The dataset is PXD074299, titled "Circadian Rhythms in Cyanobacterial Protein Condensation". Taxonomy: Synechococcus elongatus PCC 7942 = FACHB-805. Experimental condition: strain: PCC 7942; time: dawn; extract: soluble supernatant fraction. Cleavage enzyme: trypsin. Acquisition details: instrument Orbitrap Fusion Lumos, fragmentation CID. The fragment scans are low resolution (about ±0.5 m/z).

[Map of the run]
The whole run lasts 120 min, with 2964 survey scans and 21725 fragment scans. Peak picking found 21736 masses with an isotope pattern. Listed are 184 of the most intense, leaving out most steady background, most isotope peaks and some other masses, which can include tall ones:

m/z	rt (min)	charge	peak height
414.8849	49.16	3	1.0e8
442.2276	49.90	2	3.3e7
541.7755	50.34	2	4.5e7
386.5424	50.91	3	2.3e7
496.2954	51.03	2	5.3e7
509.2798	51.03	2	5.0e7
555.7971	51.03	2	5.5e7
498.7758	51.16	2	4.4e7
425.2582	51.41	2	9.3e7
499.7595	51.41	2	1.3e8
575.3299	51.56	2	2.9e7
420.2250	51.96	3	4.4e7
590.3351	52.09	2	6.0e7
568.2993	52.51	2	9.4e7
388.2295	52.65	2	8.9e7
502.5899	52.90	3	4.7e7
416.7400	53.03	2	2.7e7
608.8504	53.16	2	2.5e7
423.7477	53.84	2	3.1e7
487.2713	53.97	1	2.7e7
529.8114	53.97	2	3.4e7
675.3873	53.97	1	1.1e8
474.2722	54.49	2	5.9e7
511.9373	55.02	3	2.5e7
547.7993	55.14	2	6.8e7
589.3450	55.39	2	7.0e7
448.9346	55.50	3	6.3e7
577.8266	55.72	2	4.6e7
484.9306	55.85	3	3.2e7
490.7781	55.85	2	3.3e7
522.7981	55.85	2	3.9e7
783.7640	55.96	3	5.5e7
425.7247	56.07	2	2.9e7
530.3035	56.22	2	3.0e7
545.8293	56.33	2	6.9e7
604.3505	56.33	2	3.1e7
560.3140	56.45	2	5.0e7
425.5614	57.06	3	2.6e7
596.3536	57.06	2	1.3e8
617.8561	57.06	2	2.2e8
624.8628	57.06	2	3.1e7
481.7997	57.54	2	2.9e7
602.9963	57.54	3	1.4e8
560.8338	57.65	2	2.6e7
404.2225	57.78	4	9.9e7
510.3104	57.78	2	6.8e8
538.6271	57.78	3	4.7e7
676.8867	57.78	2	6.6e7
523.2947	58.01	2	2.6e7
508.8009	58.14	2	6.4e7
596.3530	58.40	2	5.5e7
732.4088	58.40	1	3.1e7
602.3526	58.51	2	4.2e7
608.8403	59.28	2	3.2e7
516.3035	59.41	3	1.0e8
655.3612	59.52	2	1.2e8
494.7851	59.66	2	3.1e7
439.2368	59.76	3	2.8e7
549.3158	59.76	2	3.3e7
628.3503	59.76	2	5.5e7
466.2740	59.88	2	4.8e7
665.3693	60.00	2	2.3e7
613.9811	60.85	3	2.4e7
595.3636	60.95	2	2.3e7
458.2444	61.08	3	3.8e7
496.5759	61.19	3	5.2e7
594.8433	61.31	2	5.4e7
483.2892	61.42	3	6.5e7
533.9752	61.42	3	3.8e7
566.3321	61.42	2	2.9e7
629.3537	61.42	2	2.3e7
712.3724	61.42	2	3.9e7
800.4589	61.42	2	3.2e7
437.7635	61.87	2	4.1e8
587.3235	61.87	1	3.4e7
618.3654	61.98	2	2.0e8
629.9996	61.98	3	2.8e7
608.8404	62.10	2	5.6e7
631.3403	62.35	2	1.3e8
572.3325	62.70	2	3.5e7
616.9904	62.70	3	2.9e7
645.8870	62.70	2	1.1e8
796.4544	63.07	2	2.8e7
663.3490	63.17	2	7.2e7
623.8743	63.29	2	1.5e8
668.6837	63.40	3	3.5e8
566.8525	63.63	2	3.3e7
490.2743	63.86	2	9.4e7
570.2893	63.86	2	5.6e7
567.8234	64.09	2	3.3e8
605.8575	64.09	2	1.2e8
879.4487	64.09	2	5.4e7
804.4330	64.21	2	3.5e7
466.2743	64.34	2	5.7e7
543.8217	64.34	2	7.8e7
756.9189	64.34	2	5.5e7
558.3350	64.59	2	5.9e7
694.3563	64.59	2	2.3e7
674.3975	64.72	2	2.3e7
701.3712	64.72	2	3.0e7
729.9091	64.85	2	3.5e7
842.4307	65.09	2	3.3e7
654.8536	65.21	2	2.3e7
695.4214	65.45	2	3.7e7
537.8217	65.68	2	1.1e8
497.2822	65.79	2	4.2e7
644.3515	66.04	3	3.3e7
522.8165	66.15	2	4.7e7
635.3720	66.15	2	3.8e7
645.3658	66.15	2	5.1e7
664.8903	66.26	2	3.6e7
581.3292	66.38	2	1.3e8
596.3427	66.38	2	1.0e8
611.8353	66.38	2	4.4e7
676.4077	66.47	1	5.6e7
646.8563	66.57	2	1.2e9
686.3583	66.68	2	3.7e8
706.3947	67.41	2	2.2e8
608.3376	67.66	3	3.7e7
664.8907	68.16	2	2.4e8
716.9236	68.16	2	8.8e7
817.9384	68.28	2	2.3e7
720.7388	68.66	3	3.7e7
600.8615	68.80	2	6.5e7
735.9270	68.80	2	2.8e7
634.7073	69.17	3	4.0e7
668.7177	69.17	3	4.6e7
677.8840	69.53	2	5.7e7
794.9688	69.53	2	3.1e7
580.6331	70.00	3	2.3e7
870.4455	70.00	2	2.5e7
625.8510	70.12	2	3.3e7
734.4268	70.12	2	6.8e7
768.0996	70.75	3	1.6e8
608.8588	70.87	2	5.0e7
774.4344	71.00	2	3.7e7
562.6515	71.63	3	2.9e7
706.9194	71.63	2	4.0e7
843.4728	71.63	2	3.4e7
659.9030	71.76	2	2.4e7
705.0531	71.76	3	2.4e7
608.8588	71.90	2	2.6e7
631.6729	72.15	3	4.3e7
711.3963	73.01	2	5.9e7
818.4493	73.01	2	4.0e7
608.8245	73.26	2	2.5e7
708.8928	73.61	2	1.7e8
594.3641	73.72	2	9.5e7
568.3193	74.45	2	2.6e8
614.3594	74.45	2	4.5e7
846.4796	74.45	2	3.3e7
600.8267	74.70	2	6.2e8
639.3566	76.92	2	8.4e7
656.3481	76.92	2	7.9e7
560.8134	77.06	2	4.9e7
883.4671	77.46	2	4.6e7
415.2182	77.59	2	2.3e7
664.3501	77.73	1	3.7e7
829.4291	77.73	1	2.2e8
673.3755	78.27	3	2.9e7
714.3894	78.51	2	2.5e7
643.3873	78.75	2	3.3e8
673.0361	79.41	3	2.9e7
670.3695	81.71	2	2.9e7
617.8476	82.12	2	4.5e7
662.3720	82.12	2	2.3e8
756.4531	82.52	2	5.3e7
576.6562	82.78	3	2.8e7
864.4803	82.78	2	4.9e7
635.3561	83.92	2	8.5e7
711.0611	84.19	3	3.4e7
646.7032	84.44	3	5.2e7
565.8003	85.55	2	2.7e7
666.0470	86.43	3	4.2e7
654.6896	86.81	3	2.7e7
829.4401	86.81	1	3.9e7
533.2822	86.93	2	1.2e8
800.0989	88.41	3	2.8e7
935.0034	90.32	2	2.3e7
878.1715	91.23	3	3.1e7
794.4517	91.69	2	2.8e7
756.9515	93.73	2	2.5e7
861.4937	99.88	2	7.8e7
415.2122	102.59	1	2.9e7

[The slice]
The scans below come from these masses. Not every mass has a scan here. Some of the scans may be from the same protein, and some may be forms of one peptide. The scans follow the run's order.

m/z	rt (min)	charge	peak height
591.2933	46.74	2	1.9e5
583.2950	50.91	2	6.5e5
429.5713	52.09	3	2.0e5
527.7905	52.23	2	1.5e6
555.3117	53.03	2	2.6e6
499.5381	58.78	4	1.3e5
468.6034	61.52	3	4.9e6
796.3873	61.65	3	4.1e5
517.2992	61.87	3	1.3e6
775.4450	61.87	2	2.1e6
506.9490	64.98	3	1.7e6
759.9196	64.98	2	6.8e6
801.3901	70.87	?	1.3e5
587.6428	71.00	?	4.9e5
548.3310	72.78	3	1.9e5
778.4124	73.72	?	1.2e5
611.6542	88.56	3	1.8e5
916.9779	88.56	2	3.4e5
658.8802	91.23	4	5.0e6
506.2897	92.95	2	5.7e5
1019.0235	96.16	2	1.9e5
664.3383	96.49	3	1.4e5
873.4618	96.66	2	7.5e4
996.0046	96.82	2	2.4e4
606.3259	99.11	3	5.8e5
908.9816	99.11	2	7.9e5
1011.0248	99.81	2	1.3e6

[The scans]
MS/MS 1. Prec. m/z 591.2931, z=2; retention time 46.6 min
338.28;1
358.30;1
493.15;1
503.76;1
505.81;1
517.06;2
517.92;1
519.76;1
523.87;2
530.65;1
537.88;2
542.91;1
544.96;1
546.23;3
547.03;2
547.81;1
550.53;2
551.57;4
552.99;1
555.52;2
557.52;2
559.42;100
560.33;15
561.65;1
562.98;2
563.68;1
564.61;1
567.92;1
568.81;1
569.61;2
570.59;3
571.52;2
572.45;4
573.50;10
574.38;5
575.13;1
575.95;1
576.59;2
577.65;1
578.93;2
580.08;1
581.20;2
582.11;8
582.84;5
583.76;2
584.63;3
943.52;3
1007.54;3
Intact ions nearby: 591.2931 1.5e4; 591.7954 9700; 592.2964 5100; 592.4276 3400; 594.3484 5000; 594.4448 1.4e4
Top candidate: [+229.1629]-QQAM[+15.9949]TSDR, 0.90
Source protein: HAD family hydrolase (Synpcc7942_0627, Q31QL0)
Marked peaks: 1007.54: b7

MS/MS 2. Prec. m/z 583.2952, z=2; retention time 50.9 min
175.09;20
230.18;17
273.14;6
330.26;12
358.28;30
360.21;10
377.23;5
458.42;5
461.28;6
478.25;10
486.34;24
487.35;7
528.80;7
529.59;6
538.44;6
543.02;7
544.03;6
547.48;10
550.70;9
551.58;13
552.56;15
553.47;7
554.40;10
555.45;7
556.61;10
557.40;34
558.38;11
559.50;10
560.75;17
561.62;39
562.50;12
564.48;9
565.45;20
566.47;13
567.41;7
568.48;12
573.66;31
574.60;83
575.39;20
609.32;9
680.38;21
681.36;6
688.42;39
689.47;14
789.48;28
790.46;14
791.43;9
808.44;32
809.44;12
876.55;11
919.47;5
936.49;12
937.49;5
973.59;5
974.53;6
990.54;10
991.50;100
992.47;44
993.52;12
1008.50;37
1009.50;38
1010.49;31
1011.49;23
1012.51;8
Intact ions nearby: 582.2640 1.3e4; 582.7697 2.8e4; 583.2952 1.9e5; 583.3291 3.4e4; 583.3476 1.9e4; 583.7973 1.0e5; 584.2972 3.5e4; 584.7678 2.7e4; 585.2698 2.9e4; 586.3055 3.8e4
Top candidate: [+229.1629]-QQAMTSDR, 0.99
Source protein: HAD family hydrolase (Synpcc7942_0627, Q31QL0)
Marked peaks: 175.09: y1; 377.23: y3; 478.25: y4; 609.32: y5; 680.38: y6; 808.44: y7; 358.28: b1; 486.34: b2; 557.40: b3; 688.42: b4; 789.48: b5; 876.55: b6; 991.50: b7; 273.14: y2-NH3; 360.21: y3-NH3; 461.28: y4-NH3; 973.59: b7-H2O; 974.53: b7-NH3; 330.26: a1; 458.42: a2; 574.60: prec-H2O 2+; 487.35: b2 isotope; 558.38: b3 isotope; 681.36: y6 isotope; 689.47: b4 isotope; 790.46: b5 isotope; 809.44: y7 isotope; 992.47: b7 isotope

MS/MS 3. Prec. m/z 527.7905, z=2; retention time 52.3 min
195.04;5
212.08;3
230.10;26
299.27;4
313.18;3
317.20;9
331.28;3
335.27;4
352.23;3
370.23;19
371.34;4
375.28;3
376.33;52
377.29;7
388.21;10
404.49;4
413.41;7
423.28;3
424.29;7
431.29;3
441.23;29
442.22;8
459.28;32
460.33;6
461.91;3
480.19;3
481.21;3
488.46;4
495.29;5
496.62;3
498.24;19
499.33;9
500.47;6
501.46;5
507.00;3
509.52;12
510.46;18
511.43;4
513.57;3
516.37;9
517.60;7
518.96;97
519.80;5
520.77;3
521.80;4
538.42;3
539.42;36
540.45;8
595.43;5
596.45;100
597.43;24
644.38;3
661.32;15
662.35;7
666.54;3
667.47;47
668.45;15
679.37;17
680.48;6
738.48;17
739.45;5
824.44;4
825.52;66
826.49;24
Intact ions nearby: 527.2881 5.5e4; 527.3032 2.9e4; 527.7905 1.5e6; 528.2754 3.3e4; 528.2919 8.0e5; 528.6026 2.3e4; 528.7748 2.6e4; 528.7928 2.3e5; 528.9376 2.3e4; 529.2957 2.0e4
Top candidate: TQSAAGYK[+229.1629], 0.99
Source protein: Ribulose bisphosphate carboxylase large chain (cbbL, Q31NB3)
Marked peaks: 376.33: y1; 539.42: y2; 596.45: y3; 667.47: y4; 738.48: y5; 825.52: y6; 230.10: b2; 317.20: b3; 388.21: b4; 459.28: b5; 516.37: b6; 679.37: b7; 212.08: b2-H2O; 299.27: b3-H2O; 370.23: b4-H2O; 441.23: b5-H2O; 498.24: b6-H2O; 661.32: b7-H2O; 431.29: a5; 518.96: prec-H2O 2+; 377.29: y1 isotope; 460.33: b5 isotope; 499.33: b6-H2O isotope; 540.45: y2 isotope; 597.43: y3 isotope; 668.45: y4 isotope; 680.48: b7 isotope; 739.45: y5 isotope; 826.49: y6 isotope

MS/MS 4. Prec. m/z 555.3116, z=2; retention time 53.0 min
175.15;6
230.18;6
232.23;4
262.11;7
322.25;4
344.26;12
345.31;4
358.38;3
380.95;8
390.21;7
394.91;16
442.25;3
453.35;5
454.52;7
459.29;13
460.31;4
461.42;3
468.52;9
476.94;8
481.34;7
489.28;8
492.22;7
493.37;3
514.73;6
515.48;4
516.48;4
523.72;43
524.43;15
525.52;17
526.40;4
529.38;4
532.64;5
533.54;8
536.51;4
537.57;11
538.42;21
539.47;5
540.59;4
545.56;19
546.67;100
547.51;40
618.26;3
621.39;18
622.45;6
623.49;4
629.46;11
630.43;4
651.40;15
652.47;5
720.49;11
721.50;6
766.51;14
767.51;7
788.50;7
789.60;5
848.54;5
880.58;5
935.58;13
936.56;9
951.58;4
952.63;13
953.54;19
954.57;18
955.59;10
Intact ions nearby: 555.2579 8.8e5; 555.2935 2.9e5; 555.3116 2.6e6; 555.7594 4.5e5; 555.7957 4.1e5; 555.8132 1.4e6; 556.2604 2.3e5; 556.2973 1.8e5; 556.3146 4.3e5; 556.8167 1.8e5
Top candidate: [+229.1629]-NHGIHFR, 0.99
Source protein: Ribulose bisphosphate carboxylase large chain (cbbL, Q31NB3)
Marked peaks: 175.15: y1; 322.25: y2; 459.29: y3; 629.46: y5; 766.51: y6; 344.26: b1; 481.34: b2; 538.42: b3; 651.40: b4; 788.50: b5; 394.91: b5 2+; 935.58: b6; 468.52: b6 2+; 442.25: y3-NH3; 453.35: a2; 546.67: prec-H2O 2+; 460.31: y3 isotope; 539.47: b3 isotope; 630.43: y5 isotope; 652.47: b4 isotope; 767.51: y6 isotope; 936.56: b6 isotope

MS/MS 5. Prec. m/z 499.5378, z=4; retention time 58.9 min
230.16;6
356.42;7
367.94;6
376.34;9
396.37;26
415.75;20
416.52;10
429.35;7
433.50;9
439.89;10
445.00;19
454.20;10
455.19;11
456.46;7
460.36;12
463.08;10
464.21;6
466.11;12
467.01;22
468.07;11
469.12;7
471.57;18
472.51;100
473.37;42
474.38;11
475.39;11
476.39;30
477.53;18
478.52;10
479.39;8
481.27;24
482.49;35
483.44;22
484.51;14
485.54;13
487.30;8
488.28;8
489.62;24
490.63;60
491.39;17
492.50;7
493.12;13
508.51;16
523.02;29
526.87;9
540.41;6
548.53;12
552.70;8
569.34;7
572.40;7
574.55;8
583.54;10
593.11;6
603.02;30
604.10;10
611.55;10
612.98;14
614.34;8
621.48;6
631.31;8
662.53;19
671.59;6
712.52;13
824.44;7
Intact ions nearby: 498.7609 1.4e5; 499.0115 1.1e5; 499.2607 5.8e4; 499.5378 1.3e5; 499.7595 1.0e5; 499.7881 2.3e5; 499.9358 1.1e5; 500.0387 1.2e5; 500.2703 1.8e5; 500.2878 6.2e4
Top candidate: YGRPM[+15.9949]LGC[+57.0215]TIK[+229.1629]PK[+229.1629], 0.85 / YGRP[+15.9949]MLGC[+57.0215]TIK[+229.1629]PK[+229.1629], 0.10
Source protein: Ribulose bisphosphate carboxylase large chain (cbbL, Q31NB3)
Marked peaks for the leading candidate: 376.34: y1; 472.51: y4 2+; 523.02: y5 2+; 603.02: y6 2+; 631.31: y7 2+; 621.48: b5; 367.94: b6 2+; 396.37: b7 2+; 476.39: b8 2+; 526.87: b9 2+; 583.54: b10 2+

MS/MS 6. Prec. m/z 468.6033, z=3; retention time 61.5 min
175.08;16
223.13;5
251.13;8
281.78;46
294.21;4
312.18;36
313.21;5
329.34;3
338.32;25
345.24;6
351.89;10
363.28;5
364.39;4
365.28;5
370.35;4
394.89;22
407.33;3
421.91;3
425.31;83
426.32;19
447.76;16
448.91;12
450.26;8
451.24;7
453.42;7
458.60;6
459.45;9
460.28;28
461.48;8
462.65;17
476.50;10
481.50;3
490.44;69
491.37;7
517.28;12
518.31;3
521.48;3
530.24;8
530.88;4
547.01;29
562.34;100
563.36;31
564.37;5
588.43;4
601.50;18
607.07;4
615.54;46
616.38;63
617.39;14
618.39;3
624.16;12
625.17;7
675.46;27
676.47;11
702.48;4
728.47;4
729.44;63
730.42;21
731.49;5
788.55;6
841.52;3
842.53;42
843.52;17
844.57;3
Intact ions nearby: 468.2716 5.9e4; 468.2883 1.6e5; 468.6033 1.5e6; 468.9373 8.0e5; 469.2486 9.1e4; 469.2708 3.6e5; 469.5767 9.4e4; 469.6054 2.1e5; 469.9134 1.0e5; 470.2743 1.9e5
Top candidate: [+229.1629]-DN[+0.9840]GVLLHIHR, 0.98
Source protein: Ribulose bisphosphate carboxylase large chain (cbbL, Q31NB3)
Marked peaks: 175.08: y1; 312.18: y2; 425.31: y3; 562.34: y4; 281.78: y4 2+; 675.46: y5; 338.32: y5 2+; 788.55: y6; 394.89: y6 2+; 345.24: b1; 460.28: b2; 517.28: b3; 616.38: b4; 729.44: b5; 365.28: b5 2+; 842.53: b6; 421.91: b6 2+; 490.44: b7 2+; 547.01: b8 2+; 615.54: b9 2+; 294.21: y2-H2O; 407.33: y3-H2O; 462.65: prec-H2O 3+; 426.32: y3 isotope; 518.31: b3 isotope; 563.36: y4 isotope; 617.39: b4 isotope; 676.47: y5 isotope; 730.42: b5 isotope; 843.52: b6 isotope

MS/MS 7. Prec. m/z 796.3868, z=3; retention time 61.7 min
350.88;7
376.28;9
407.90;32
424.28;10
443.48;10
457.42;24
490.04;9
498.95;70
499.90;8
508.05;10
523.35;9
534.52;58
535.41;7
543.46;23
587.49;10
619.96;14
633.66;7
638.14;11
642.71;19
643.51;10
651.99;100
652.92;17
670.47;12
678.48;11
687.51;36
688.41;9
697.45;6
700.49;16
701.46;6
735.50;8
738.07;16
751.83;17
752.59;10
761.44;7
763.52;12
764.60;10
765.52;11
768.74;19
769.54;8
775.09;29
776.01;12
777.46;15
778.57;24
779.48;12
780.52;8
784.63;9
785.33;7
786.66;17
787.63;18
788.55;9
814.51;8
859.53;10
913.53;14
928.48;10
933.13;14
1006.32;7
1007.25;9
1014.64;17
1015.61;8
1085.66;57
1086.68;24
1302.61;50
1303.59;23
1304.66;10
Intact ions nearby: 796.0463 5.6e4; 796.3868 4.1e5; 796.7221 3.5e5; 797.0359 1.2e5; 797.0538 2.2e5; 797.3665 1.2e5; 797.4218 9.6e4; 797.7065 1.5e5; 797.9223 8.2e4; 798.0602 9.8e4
Top candidate: [+229.1629]-GHYLNVTAPTC[+57.0215]EEM[+31.9898]M[+15.9949]K[+229.1629], 0.65 / [+229.1629]-GHYLNVTAP[+15.9949]TC[+57.0215]EEM[+31.9898]MK[+229.1629], 0.25
Source protein: Ribulose bisphosphate carboxylase large chain (cbbL, Q31NB3)
Marked peaks for the leading candidate: 376.28: y1; 523.35: y2; 1302.61: y8; 651.99: y8 2+; 687.51: y9 2+; 738.07: y10 2+; 787.63: y11 2+; 424.28: b2; 587.49: b3; 700.49: b4; 350.88: b4 2+; 814.51: b5; 407.90: b5 2+; 913.53: b6; 457.42: b6 2+; 1014.64: b7; 508.05: b7 2+; 1085.66: b8; 543.46: b8 2+; 933.13: b14 2+; 1006.32: b15 2+; 678.48: y9-H2O 2+; 534.52: b8-H2O 2+; 642.71: b10 2+ or y8-H2O 2+; 701.46: b4 isotope; 1015.61: b7 isotope; 1086.68: b8 isotope; 1303.59: y8 isotope

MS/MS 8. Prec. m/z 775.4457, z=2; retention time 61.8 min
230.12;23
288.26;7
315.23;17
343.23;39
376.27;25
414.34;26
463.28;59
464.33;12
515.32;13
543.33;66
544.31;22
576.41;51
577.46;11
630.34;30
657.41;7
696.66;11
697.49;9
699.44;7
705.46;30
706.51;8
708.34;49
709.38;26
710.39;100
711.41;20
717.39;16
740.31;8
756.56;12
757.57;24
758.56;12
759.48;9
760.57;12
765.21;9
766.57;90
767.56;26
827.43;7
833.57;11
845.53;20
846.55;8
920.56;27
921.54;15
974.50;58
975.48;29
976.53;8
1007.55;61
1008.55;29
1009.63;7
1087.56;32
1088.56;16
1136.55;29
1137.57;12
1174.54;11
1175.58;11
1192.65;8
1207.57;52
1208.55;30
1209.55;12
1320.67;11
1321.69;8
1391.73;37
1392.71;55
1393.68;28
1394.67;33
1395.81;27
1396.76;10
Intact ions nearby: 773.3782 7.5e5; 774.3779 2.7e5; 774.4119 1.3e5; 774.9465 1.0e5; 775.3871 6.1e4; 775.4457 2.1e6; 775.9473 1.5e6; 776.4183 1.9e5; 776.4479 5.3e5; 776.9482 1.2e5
Top candidate: [+229.1629]-LAESSQEISK[+229.1629], 0.99
Source protein: Methyl-accepting chemotaxis sensory transducer (Synpcc7942_1015, Q31PH4)
Marked peaks: 376.27: y1; 463.28: y2; 576.41: y3; 705.46: y4; 833.57: y5; 920.56: y6; 1007.55: y7; 1136.55: y8; 1207.57: y9; 343.23: b1; 414.34: b2; 543.33: b3; 630.34: b4; 717.39: b5; 845.53: b6; 974.50: b7; 1087.56: b8; 1174.54: b9; 699.44: b5-H2O; 827.43: b6-H2O; 315.23: a1; 515.32: a3; 766.57: prec-H2O 2+; 464.33: y2 isotope; 544.31: b3 isotope; 577.46: y3 isotope; 706.51: y4 isotope; 846.55: b6 isotope; 921.54: y6 isotope; 975.48: b7 isotope; 1008.55: y7 isotope; 1088.56: b8 isotope; 1137.57: y8 isotope; 1208.55: y9 isotope

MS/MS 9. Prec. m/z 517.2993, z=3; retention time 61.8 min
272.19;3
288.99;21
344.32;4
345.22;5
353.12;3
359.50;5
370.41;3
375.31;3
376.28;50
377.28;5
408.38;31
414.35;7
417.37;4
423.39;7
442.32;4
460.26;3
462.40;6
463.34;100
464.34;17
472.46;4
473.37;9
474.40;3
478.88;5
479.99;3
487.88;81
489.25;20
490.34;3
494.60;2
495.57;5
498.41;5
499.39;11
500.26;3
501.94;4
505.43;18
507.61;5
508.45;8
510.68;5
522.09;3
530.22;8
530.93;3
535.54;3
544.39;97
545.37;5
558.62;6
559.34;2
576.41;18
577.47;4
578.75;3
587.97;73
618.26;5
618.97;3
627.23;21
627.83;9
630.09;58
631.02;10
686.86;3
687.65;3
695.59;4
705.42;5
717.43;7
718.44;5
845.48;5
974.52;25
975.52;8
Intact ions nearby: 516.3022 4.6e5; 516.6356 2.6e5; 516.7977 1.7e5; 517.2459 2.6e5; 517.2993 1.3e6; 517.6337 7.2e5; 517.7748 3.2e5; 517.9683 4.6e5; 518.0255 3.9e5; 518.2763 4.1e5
Same neutral mass as scan 8, in a different charge state and at about the same time. Shared peaks include that scan's b2, b5, b6, b7, y1, y2, y3 and y4.
Top candidate: [+229.1629]-LAESSQEISK[+229.1629], 0.99
Source protein: Methyl-accepting chemotaxis sensory transducer (Synpcc7942_1015, Q31PH4)
Marked peaks: 376.28: y1; 463.34: y2; 576.41: y3; 288.99: y3 2+; 705.42: y4; 417.37: y5 2+; 414.35: b2; 717.43: b5; 845.48: b6; 974.52: b7; 487.88: b7 2+; 544.39: b8 2+; 587.97: b9 2+; 559.34: y3-NH3; 408.38: y5-H2O 2+; 377.28: y1 isotope; 464.34: y2 isotope; 577.47: y3 isotope; 975.52: b7 isotope

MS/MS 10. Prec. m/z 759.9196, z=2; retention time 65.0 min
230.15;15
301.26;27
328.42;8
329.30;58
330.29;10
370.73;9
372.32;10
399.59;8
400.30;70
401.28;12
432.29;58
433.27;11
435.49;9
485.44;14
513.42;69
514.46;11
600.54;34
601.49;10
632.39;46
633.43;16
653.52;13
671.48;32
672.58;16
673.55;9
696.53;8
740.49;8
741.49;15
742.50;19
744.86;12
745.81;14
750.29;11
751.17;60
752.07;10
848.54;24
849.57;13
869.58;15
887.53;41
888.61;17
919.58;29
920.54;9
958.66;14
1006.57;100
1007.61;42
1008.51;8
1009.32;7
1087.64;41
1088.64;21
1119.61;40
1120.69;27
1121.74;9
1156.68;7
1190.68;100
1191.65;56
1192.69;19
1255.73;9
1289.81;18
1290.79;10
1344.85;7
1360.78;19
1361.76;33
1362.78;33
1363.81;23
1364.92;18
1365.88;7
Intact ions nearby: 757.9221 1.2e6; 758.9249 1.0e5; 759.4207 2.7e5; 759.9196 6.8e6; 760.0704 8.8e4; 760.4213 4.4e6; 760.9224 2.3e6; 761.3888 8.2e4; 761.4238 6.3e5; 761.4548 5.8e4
Top candidate: [+229.1629]-VAISASEAESVAR, 0.99
Source protein: Methyl-accepting chemotaxis sensory transducer (Synpcc7942_1015, Q31PH4)
Marked peaks: 432.29: y4; 632.39: y6; 848.54: y8; 919.58: y9; 1006.57: y10; 1119.61: y11; 1190.68: y12; 329.30: b1; 400.30: b2; 513.42: b3; 600.54: b4; 671.48: b5; 887.53: b7; 958.66: b8; 1087.64: b9; 1344.85: b12; 328.42: y3-NH3; 653.52: b5-H2O; 740.49: b6-H2O; 869.58: b7-H2O; 1156.68: b10-H2O; 1255.73: b11-H2O; 301.26: a1; 372.32: a2; 485.44: a3; 751.17: prec-H2O 2+; 401.28: b2 isotope; 433.27: y4 isotope; 514.46: b3 isotope; 601.49: b4 isotope; 633.43: y6 isotope; 672.58: b5 isotope; 849.57: y8 isotope; 888.61: b7 isotope; 920.54: y9 isotope; 1007.61: y10 isotope; 1088.64: b9 isotope; 1120.69: y11 isotope; 1191.65: y12 isotope

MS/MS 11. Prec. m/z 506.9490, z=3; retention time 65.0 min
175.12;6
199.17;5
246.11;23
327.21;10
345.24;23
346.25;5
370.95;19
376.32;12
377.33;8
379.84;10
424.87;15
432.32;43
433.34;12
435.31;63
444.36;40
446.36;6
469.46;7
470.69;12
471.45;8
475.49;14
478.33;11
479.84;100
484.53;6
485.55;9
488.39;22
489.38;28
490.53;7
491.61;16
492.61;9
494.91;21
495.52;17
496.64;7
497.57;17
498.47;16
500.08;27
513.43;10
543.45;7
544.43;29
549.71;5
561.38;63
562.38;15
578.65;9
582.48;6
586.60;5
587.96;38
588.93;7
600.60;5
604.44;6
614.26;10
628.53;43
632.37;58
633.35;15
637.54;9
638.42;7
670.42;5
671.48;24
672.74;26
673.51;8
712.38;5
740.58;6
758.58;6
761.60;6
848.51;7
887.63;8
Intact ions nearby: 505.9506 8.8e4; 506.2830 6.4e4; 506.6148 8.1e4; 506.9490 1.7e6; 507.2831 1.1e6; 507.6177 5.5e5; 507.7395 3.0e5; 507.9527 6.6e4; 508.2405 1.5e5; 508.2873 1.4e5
The same neutral mass as scan 10, in a different charge state and at about the same time. The peaks in common include scan 10's b3, b5, b7, y4, y6 and y8.
Top candidate: [+229.1629]-VAISASEAESVAR, 0.99
Source protein: Methyl-accepting chemotaxis sensory transducer (Synpcc7942_1015, Q31PH4)
Marked peaks: 175.12: y1; 246.11: y2; 345.24: y3; 432.32: y4; 561.38: y5; 632.37: y6; 848.51: y8; 424.87: y8 2+; 513.43: b3; 671.48: b5; 758.58: b6; 379.84: b6 2+; 887.63: b7; 444.36: b7 2+; 479.84: b8 2+; 544.43: b9 2+; 587.96: b10 2+; 637.54: b11 2+; 327.21: y3-H2O; 494.91: y10-H2O 2+; 582.48: b4-H2O; 740.58: b6-H2O; 370.95: b6-H2O 2+; 435.31: b7-H2O 2+; 628.53: b11-H2O 2+; 433.34: y4 isotope; 562.38: y5 isotope; 633.35: y6 isotope

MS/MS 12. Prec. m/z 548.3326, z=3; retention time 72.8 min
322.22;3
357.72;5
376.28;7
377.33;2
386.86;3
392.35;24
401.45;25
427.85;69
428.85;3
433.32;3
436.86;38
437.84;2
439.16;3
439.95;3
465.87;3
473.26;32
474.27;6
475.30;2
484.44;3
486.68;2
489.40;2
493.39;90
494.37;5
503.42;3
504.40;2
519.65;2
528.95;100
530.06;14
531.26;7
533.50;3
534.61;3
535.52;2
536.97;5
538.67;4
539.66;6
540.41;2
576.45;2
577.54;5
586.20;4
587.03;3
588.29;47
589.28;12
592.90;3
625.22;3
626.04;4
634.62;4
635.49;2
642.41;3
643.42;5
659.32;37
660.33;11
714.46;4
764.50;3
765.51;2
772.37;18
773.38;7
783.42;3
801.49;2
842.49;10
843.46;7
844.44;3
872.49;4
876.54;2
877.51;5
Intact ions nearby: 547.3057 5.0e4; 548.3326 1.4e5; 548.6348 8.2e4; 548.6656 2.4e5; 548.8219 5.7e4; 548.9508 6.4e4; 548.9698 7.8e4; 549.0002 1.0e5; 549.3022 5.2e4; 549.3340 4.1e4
Top candidate: [+229.1629]-SRVVSELLGIANR, 0.30 / another sequence or form, 0.70
Source protein: Phage tail sheath protein (Synpcc7942_0747, Q31Q90), if the peptide is right
Marked peaks: 473.26: y4 or b2

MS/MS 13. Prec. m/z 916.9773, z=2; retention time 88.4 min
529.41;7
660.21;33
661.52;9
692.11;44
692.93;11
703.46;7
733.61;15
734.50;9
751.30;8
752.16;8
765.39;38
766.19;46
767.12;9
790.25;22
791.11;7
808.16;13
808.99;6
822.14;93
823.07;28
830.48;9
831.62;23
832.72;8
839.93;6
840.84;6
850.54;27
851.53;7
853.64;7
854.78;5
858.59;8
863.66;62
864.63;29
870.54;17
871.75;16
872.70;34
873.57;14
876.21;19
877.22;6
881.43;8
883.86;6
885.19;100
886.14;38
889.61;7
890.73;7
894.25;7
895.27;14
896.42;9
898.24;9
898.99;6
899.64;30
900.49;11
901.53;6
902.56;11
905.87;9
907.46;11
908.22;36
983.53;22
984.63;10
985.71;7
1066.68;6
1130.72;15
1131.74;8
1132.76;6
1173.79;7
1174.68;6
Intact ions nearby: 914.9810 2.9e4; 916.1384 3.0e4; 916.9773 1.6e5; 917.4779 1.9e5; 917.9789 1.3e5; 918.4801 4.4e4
Top candidate: [+229.1629]-ELGMPIIM[+15.9949]HDFLTA, 0.99
Source protein: Ribulose bisphosphate carboxylase large chain (cbbL, Q31NB3)
Marked peaks: 703.46: y6; 850.54: y7; 1173.79: y10; 529.41: b3; 660.21: b4; 870.54: b6; 983.53: b7; 1130.72: b8; 692.11: b10 2+; 765.39: b11 2+; 822.14: b12 2+; 872.70: b13 2+; 908.22: prec-H2O 2+; 851.53: y7 isotope; 984.63: b7 isotope; 1131.74: b8 isotope; 1174.68: y10 isotope

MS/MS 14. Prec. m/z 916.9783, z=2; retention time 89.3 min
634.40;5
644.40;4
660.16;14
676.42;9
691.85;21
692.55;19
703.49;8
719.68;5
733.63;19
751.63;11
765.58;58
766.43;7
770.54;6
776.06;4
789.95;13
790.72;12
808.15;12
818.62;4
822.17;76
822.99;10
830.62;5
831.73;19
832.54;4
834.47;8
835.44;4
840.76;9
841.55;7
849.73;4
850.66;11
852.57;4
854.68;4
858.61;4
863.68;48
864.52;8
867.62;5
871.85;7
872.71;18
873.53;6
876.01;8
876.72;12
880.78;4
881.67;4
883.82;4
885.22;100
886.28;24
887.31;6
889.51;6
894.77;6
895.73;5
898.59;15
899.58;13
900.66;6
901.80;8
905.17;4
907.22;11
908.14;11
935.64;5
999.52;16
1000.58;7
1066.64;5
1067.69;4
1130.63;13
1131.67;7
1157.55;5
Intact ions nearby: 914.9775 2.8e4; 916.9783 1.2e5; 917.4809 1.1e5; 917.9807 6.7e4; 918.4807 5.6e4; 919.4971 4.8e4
Same precursor as scan 13. A modification may sit on another residue here, which would move the fragments between the two sites. Recurring here: that scan's b8, b11 2+, b12 2+ and y6.
Top candidate: [+229.1629]-ELGM[+15.9949]PIIMHDFLTA, 0.98
Source protein: Ribulose bisphosphate carboxylase large chain (cbbL, Q31NB3)
Marked peaks: 703.49: y6; 834.47: y7; 1157.55: y10; 676.42: b4; 999.52: b7; 1130.63: b8; 765.58: b11 2+; 822.17: b12 2+; 835.44: y7 isotope; 1000.58: b7 isotope; 1131.67: b8 isotope

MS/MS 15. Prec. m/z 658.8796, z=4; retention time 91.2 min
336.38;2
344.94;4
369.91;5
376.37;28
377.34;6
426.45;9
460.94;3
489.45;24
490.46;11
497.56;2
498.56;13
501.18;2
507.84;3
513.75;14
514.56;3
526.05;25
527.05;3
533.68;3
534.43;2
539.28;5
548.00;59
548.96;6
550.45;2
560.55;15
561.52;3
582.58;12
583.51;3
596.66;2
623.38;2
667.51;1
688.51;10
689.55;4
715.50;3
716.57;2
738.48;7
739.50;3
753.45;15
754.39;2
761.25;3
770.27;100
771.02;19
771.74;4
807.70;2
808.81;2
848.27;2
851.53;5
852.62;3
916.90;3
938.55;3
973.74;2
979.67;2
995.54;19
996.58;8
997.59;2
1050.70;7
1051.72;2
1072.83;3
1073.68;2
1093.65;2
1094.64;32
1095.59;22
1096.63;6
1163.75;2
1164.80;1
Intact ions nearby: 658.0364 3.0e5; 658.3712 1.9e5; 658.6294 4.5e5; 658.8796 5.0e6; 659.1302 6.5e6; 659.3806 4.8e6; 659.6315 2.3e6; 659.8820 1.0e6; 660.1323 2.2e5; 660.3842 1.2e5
Top candidate: unknown

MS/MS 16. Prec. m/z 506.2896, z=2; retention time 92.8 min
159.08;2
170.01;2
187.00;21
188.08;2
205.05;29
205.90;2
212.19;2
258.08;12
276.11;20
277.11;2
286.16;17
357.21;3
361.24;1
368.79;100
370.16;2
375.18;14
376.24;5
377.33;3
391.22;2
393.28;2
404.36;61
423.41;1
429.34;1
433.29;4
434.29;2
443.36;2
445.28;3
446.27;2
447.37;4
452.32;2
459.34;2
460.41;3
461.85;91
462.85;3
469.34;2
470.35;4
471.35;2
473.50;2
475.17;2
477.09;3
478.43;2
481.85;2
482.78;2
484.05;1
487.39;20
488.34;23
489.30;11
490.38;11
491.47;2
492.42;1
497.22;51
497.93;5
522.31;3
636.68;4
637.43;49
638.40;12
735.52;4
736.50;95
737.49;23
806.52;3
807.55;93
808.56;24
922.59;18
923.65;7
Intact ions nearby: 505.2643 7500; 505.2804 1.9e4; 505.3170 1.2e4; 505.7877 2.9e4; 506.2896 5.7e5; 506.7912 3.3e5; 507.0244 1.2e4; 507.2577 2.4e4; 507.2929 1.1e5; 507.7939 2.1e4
Top candidate: [+229.1629]-FLFVADA, 0.99
Source protein: Ribulose bisphosphate carboxylase large chain (cbbL, Q31NB3)
Marked peaks: 205.05: y2; 276.11: y3; 375.18: y4; 522.31: y5; 490.38: b2; 637.43: b3; 736.50: b4; 807.55: b5; 922.59: b6; 258.08: y3-H2O; 357.21: y4-H2O; 497.22: prec-H2O 2+; 376.24: y4 isotope; 491.47: b2 isotope; 638.40: b3 isotope; 737.49: b4 isotope; 808.56: b5 isotope; 923.65: b6 isotope

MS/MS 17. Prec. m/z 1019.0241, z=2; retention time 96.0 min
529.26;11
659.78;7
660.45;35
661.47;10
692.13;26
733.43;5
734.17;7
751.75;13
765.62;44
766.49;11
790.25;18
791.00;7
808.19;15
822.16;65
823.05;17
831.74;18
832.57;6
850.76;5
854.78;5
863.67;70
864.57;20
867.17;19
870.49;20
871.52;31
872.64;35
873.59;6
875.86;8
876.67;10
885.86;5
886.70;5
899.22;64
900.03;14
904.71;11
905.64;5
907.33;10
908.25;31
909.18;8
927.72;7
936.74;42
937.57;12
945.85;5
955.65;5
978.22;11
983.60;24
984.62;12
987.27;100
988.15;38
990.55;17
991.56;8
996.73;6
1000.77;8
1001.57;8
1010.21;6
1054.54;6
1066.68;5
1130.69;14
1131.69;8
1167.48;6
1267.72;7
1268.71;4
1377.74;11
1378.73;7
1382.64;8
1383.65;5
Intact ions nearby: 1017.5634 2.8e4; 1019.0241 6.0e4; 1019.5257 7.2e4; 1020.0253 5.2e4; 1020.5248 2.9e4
Against scan 14, this peptide measures about 204.09 Da heavier. Recurring here: that scan's b8, b11 2+ and b12 2+. Moved by the same mass: scan 14's y6 to 907.33 (y8 here).
Top candidate: [+229.1629]-ELGMPIIM[+15.9949]HDFLTAGF, 0.99
Source protein: Ribulose bisphosphate carboxylase large chain (cbbL, Q31NB3)
Marked peaks: 907.33: y8; 1054.54: y9; 1167.48: y10; 1377.74: y12; 529.26: b3; 660.45: b4; 870.49: b6; 983.60: b7; 1130.69: b8; 1267.72: b9; 1382.64: b10; 692.13: b10 2+; 765.62: b11 2+; 822.16: b12 2+; 872.64: b13 2+; 908.25: b14 2+; 936.74: b15 2+; 955.65: a7; 1010.21: prec-H2O 2+; 661.47: b4 isotope; 984.62: b7 isotope; 1131.69: b8 isotope; 1268.71: b9 isotope; 1378.73: y12 isotope; 1383.65: b10 isotope

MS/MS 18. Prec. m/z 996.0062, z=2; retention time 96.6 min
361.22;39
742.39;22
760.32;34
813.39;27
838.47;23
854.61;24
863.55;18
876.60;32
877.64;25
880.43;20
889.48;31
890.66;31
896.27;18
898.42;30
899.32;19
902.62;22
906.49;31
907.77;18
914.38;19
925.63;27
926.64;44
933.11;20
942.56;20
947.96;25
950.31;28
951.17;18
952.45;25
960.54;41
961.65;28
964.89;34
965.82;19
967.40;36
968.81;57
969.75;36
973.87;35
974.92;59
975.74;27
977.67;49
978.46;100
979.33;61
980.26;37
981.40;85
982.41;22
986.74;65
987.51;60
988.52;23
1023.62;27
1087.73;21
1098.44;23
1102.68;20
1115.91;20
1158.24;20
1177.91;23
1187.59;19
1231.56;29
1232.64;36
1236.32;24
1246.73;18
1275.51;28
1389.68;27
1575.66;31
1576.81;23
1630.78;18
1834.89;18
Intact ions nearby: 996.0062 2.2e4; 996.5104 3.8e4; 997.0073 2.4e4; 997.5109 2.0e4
Top candidate: [+229.1629]-SVWNC[+57.0215]LLENVGEWR, 0.99
Source protein: DUF3598 domain-containing protein (Synpcc7942_0574, Q31QR3)
Marked peaks: 361.22: y2; 760.32: y6; 889.48: y7; 1275.51: y10; 1389.68: y11; 1575.66: y12; 876.60: b5; 1102.68: b7; 1231.56: b8; 1630.78: b12; 742.39: y6-H2O; 986.74: prec-H2O 2+; 1576.81: y12 isotope

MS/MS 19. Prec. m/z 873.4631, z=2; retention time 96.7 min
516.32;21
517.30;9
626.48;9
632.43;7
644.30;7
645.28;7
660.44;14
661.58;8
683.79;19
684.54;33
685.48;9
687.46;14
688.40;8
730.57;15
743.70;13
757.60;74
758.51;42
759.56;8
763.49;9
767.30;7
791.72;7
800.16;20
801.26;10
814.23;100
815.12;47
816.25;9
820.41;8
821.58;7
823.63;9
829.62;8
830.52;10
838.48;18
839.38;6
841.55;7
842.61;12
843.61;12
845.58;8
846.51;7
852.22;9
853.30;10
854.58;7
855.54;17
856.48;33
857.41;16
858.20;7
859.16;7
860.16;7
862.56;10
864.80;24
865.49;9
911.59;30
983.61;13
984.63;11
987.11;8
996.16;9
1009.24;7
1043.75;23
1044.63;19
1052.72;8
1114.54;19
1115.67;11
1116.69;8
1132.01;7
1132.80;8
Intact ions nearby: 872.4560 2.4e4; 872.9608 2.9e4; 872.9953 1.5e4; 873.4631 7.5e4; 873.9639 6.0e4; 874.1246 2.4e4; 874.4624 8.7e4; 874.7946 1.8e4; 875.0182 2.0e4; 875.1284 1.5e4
Compared with scan 13, this peptide measures about 87.03 Da lighter. The peaks in common include that scan's b4 and b7. Moved by the same mass: that scan's y7 to 763.49 (y6 here).
Top candidate: [+229.1629]-ELGMPIIMHDFLT, 0.95
Source protein: Ribulose bisphosphate carboxylase large chain (cbbL, Q31NB3)
Marked peaks: 763.49: y6; 660.44: b4; 757.60: b5; 983.61: b7; 1114.54: b8; 814.23: b12 2+; 864.80: prec-H2O 2+; 758.51: b5 isotope; 1115.67: b8 isotope

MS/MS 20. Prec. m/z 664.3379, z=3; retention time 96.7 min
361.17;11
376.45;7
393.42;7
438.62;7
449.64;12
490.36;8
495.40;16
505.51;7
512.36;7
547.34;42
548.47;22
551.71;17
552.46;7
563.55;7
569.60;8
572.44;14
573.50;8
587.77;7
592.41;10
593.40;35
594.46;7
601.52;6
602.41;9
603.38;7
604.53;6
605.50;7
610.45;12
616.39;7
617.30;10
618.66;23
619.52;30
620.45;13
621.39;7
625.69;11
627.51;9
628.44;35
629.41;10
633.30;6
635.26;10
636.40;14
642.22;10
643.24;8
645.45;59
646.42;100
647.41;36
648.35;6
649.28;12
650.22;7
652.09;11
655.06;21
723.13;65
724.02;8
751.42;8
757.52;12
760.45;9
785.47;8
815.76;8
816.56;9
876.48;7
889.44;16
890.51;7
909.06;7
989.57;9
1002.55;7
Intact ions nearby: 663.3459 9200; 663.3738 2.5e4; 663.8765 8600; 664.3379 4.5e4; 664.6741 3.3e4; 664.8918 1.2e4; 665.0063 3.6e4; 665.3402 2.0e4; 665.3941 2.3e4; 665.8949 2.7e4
Same neutral mass as scan 18, at another charge and at about the same time. Shared peaks include that scan's b5, y2, y6 and y7.
Top candidate: [+229.1629]-SVWNC[+57.0215]LLENVGEWR, 0.99
Source protein: DUF3598 domain-containing protein (Synpcc7942_0574, Q31QR3)
Marked peaks: 361.17: y2; 490.36: y3; 547.34: y4; 646.42: y5; 760.45: y6; 889.44: y7; 1002.55: y8; 602.41: b3; 876.48: b5; 989.57: b6; 551.71: b7 2+; 616.39: b8 2+; 723.13: b10 2+; 751.42: b11 2+; 909.06: b13 2+; 647.41: y5 isotope; 890.51: y7 isotope

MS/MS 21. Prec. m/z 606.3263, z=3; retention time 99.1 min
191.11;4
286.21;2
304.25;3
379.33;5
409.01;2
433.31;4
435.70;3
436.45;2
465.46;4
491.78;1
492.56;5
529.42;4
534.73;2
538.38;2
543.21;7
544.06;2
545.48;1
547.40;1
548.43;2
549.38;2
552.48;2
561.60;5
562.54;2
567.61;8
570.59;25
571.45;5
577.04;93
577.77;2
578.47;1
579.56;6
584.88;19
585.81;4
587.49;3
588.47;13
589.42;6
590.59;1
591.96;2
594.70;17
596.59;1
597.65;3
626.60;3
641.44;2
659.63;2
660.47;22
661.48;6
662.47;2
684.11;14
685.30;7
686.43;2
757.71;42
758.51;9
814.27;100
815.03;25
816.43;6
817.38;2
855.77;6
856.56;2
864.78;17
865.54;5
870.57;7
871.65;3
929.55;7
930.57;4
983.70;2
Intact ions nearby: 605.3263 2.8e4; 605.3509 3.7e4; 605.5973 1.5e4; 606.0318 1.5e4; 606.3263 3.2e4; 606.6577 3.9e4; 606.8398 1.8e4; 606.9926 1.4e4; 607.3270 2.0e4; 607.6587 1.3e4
Against scan 13, the neutral mass is about 15.98 Da lighter. The peaks in common include scan 13's b3, b4, b6 and b7. Moved by the same mass, divided by the ion's charge: that scan's b10 2+ to 684.11, b11 2+ to 757.71, b12 2+ to 814.27, b13 2+ to 864.78.
Top candidate: [+229.1629]-ELGMPIIMHDFLTA, 0.90
Source protein: Ribulose bisphosphate carboxylase large chain (cbbL, Q31NB3)
Marked peaks: 191.11: y2; 304.25: y3; 579.56: y10 2+; 529.42: b3; 660.47: b4; 870.57: b6; 983.70: b7; 492.56: b7 2+; 626.60: b9 2+; 684.11: b10 2+; 757.71: b11 2+; 814.27: b12 2+; 864.78: b13 2+; 286.21: y3-H2O; 433.31: y4-H2O; 548.43: y5-H2O; 570.59: y10-H2O 2+; 661.48: b4 isotope; 871.65: b6 isotope

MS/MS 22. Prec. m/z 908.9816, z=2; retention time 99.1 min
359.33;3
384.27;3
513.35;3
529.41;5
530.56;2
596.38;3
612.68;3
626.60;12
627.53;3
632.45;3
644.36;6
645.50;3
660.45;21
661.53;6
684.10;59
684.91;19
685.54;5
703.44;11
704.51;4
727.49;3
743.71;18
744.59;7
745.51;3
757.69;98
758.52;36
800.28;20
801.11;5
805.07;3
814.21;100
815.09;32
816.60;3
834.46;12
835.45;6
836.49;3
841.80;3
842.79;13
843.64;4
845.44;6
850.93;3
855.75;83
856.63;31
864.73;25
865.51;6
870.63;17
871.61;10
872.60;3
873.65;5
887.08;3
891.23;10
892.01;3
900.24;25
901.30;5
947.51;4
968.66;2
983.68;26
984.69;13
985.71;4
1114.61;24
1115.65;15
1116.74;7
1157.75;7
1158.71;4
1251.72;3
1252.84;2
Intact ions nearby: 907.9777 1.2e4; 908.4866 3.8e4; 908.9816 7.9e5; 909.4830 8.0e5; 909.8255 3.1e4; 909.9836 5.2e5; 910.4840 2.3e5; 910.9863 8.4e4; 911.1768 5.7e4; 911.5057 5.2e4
Same neutral mass as scan 21, at another charge and at about the same time. Shared peaks include scan 21's b3, b4, b6, b7, b9 2+, b10 2+, b12 2+ and b13 2+.
Top candidate: [+229.1629]-ELGMPIIMHDFLTA, 0.99
Source protein: Ribulose bisphosphate carboxylase large chain (cbbL, Q31NB3)
Marked peaks: 703.44: y6; 834.46: y7; 947.51: y8; 1157.75: y10; 359.33: b1; 529.41: b3; 660.45: b4; 870.63: b6; 983.68: b7; 1114.61: b8; 1251.72: b9; 626.60: b9 2+; 684.10: b10 2+; 814.21: b12 2+; 864.73: b13 2+; 632.45: a4; 757.69: b11 2+ or b5; 900.24: prec-H2O 2+; 530.56: b3 isotope; 661.53: b4 isotope; 704.51: y6 isotope; 835.45: y7 isotope; 871.61: b6 isotope; 984.69: b7 isotope; 1115.65: b8 isotope; 1158.71: y10 isotope; 1252.84: b9 isotope

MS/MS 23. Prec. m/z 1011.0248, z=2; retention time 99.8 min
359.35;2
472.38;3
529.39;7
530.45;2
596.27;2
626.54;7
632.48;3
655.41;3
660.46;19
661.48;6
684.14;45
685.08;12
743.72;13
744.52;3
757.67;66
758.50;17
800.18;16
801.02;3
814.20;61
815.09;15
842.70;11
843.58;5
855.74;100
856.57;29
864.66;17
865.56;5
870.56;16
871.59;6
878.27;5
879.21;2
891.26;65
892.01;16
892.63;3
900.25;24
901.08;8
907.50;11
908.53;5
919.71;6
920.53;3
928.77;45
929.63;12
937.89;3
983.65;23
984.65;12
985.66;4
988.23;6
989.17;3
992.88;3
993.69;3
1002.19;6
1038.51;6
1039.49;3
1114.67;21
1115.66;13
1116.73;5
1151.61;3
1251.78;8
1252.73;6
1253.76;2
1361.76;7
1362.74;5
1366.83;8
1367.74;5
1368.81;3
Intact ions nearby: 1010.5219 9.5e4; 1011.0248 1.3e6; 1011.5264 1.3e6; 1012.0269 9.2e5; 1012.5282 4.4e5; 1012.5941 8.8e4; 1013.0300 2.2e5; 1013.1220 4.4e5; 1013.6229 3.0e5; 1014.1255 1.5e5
Relative to scan 17, this peptide measures about 16.00 Da lighter. Recurring here: that scan's b3, b4, b6, b7 and y8. Moved by the same mass, divided by the ion's charge: that scan's b8 to 1114.67, b9 to 1251.78, b10 to 1366.83, b10 2+ to 684.14, b12 2+ to 814.20.
Top candidate: [+229.1629]-ELGMPIIMHDFLTAGF, 0.99
Source protein: Ribulose bisphosphate carboxylase large chain (cbbL, Q31NB3)
Marked peaks: 655.41: y6; 907.50: y8; 1038.51: y9; 1151.61: y10; 1361.76: y12; 359.35: b1; 472.38: b2; 529.39: b3; 660.46: b4; 870.56: b6; 983.65: b7; 1114.67: b8; 1251.78: b9; 1366.83: b10; 684.14: b10 2+; 814.20: b12 2+; 864.66: b13 2+; 900.25: b14 2+; 928.77: b15 2+; 855.74: b13-H2O 2+; 891.26: b14-H2O 2+; 632.48: a4; 842.70: a6; 757.67: b11 2+ or b5; 1002.19: prec-H2O 2+; 530.45: b3 isotope; 661.48: b4 isotope; 871.59: b6 isotope; 908.53: y8 isotope; 984.65: b7 isotope; 1039.49: y9 isotope; 1115.66: b8 isotope; 1252.73: b9 isotope; 1362.74: y12 isotope; 1367.74: b10 isotope

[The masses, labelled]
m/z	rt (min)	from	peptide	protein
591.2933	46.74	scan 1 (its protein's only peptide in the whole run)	[+229.1629]-QQAM[+15.9949]TSDR	HAD family hydrolase (Q31QL0) (rests on one peptide)
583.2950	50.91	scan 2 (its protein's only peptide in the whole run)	[+229.1629]-QQAMTSDR	HAD family hydrolase (Q31QL0) (rests on one peptide)
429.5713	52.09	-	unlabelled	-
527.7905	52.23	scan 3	TQSAAGYK[+229.1629]	cbbL
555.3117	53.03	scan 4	[+229.1629]-NHGIHFR	cbbL
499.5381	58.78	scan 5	YGRPM[+15.9949]LGC[+57.0215]TIK[+229.1629]PK[+229.1629] (site uncertain)	cbbL
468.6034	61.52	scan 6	[+229.1629]-DN[+0.9840]GVLLHIHR	cbbL
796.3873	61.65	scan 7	[+229.1629]-GHYLNVTAPTC[+57.0215]EEM[+31.9898]M[+15.9949]K[+229.1629] (site uncertain)	cbbL
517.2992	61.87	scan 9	[+229.1629]-LAESSQEISK[+229.1629]	Methyl-accepting chemotaxis sensory transducer (Q31PH4)
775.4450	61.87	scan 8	[+229.1629]-LAESSQEISK[+229.1629]	Methyl-accepting chemotaxis sensory transducer (Q31PH4)
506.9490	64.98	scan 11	[+229.1629]-VAISASEAESVAR	Methyl-accepting chemotaxis sensory transducer (Q31PH4)
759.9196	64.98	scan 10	[+229.1629]-VAISASEAESVAR	Methyl-accepting chemotaxis sensory transducer (Q31PH4)
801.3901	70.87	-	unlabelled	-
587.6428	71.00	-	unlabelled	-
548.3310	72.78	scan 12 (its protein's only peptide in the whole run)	[+229.1629]-SRVVSELLGIANR (only a guess)	Phage tail sheath protein (Q31Q90), if the peptide is right (rests on one peptide)
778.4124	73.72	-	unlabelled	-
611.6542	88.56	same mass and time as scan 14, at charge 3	[+229.1629]-ELGM[+15.9949]PIIMHDFLTA	cbbL
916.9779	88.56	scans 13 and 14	[+229.1629]-ELGMPIIM[+15.9949]HDFLTA	cbbL
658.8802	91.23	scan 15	unlabelled	-
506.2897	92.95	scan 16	[+229.1629]-FLFVADA	cbbL
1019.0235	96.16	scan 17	[+229.1629]-ELGMPIIM[+15.9949]HDFLTAGF	cbbL
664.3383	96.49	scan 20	[+229.1629]-SVWNC[+57.0215]LLENVGEWR	DUF3598 domain-containing protein (Q31QR3)
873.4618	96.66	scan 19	[+229.1629]-ELGMPIIMHDFLT	cbbL
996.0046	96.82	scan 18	[+229.1629]-SVWNC[+57.0215]LLENVGEWR	DUF3598 domain-containing protein (Q31QR3)
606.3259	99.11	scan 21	[+229.1629]-ELGMPIIMHDFLTA	cbbL
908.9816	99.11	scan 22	[+229.1629]-ELGMPIIMHDFLTA	cbbL
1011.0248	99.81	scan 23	[+229.1629]-ELGMPIIMHDFLTAGF	cbbL

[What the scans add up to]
- Scans 3, 4, 5, 6, 7, 13, 14, 16, 17, 19, 21, 22 and 23: 9 peptides of Ribulose bisphosphate carboxylase large chain (cbbL, Q31NB3). These scans cover residues 4-11, 162-174, 215-221, 234-249, 256-271, 283-292 and 303-309 of its 472 residues.
- Scans 8, 9, 10 and 11: 2 peptides of Methyl-accepting chemotaxis sensory transducer (Synpcc7942_1015, Q31PH4). These scans cover residues 605-617 and 654-663 of its 839 residues.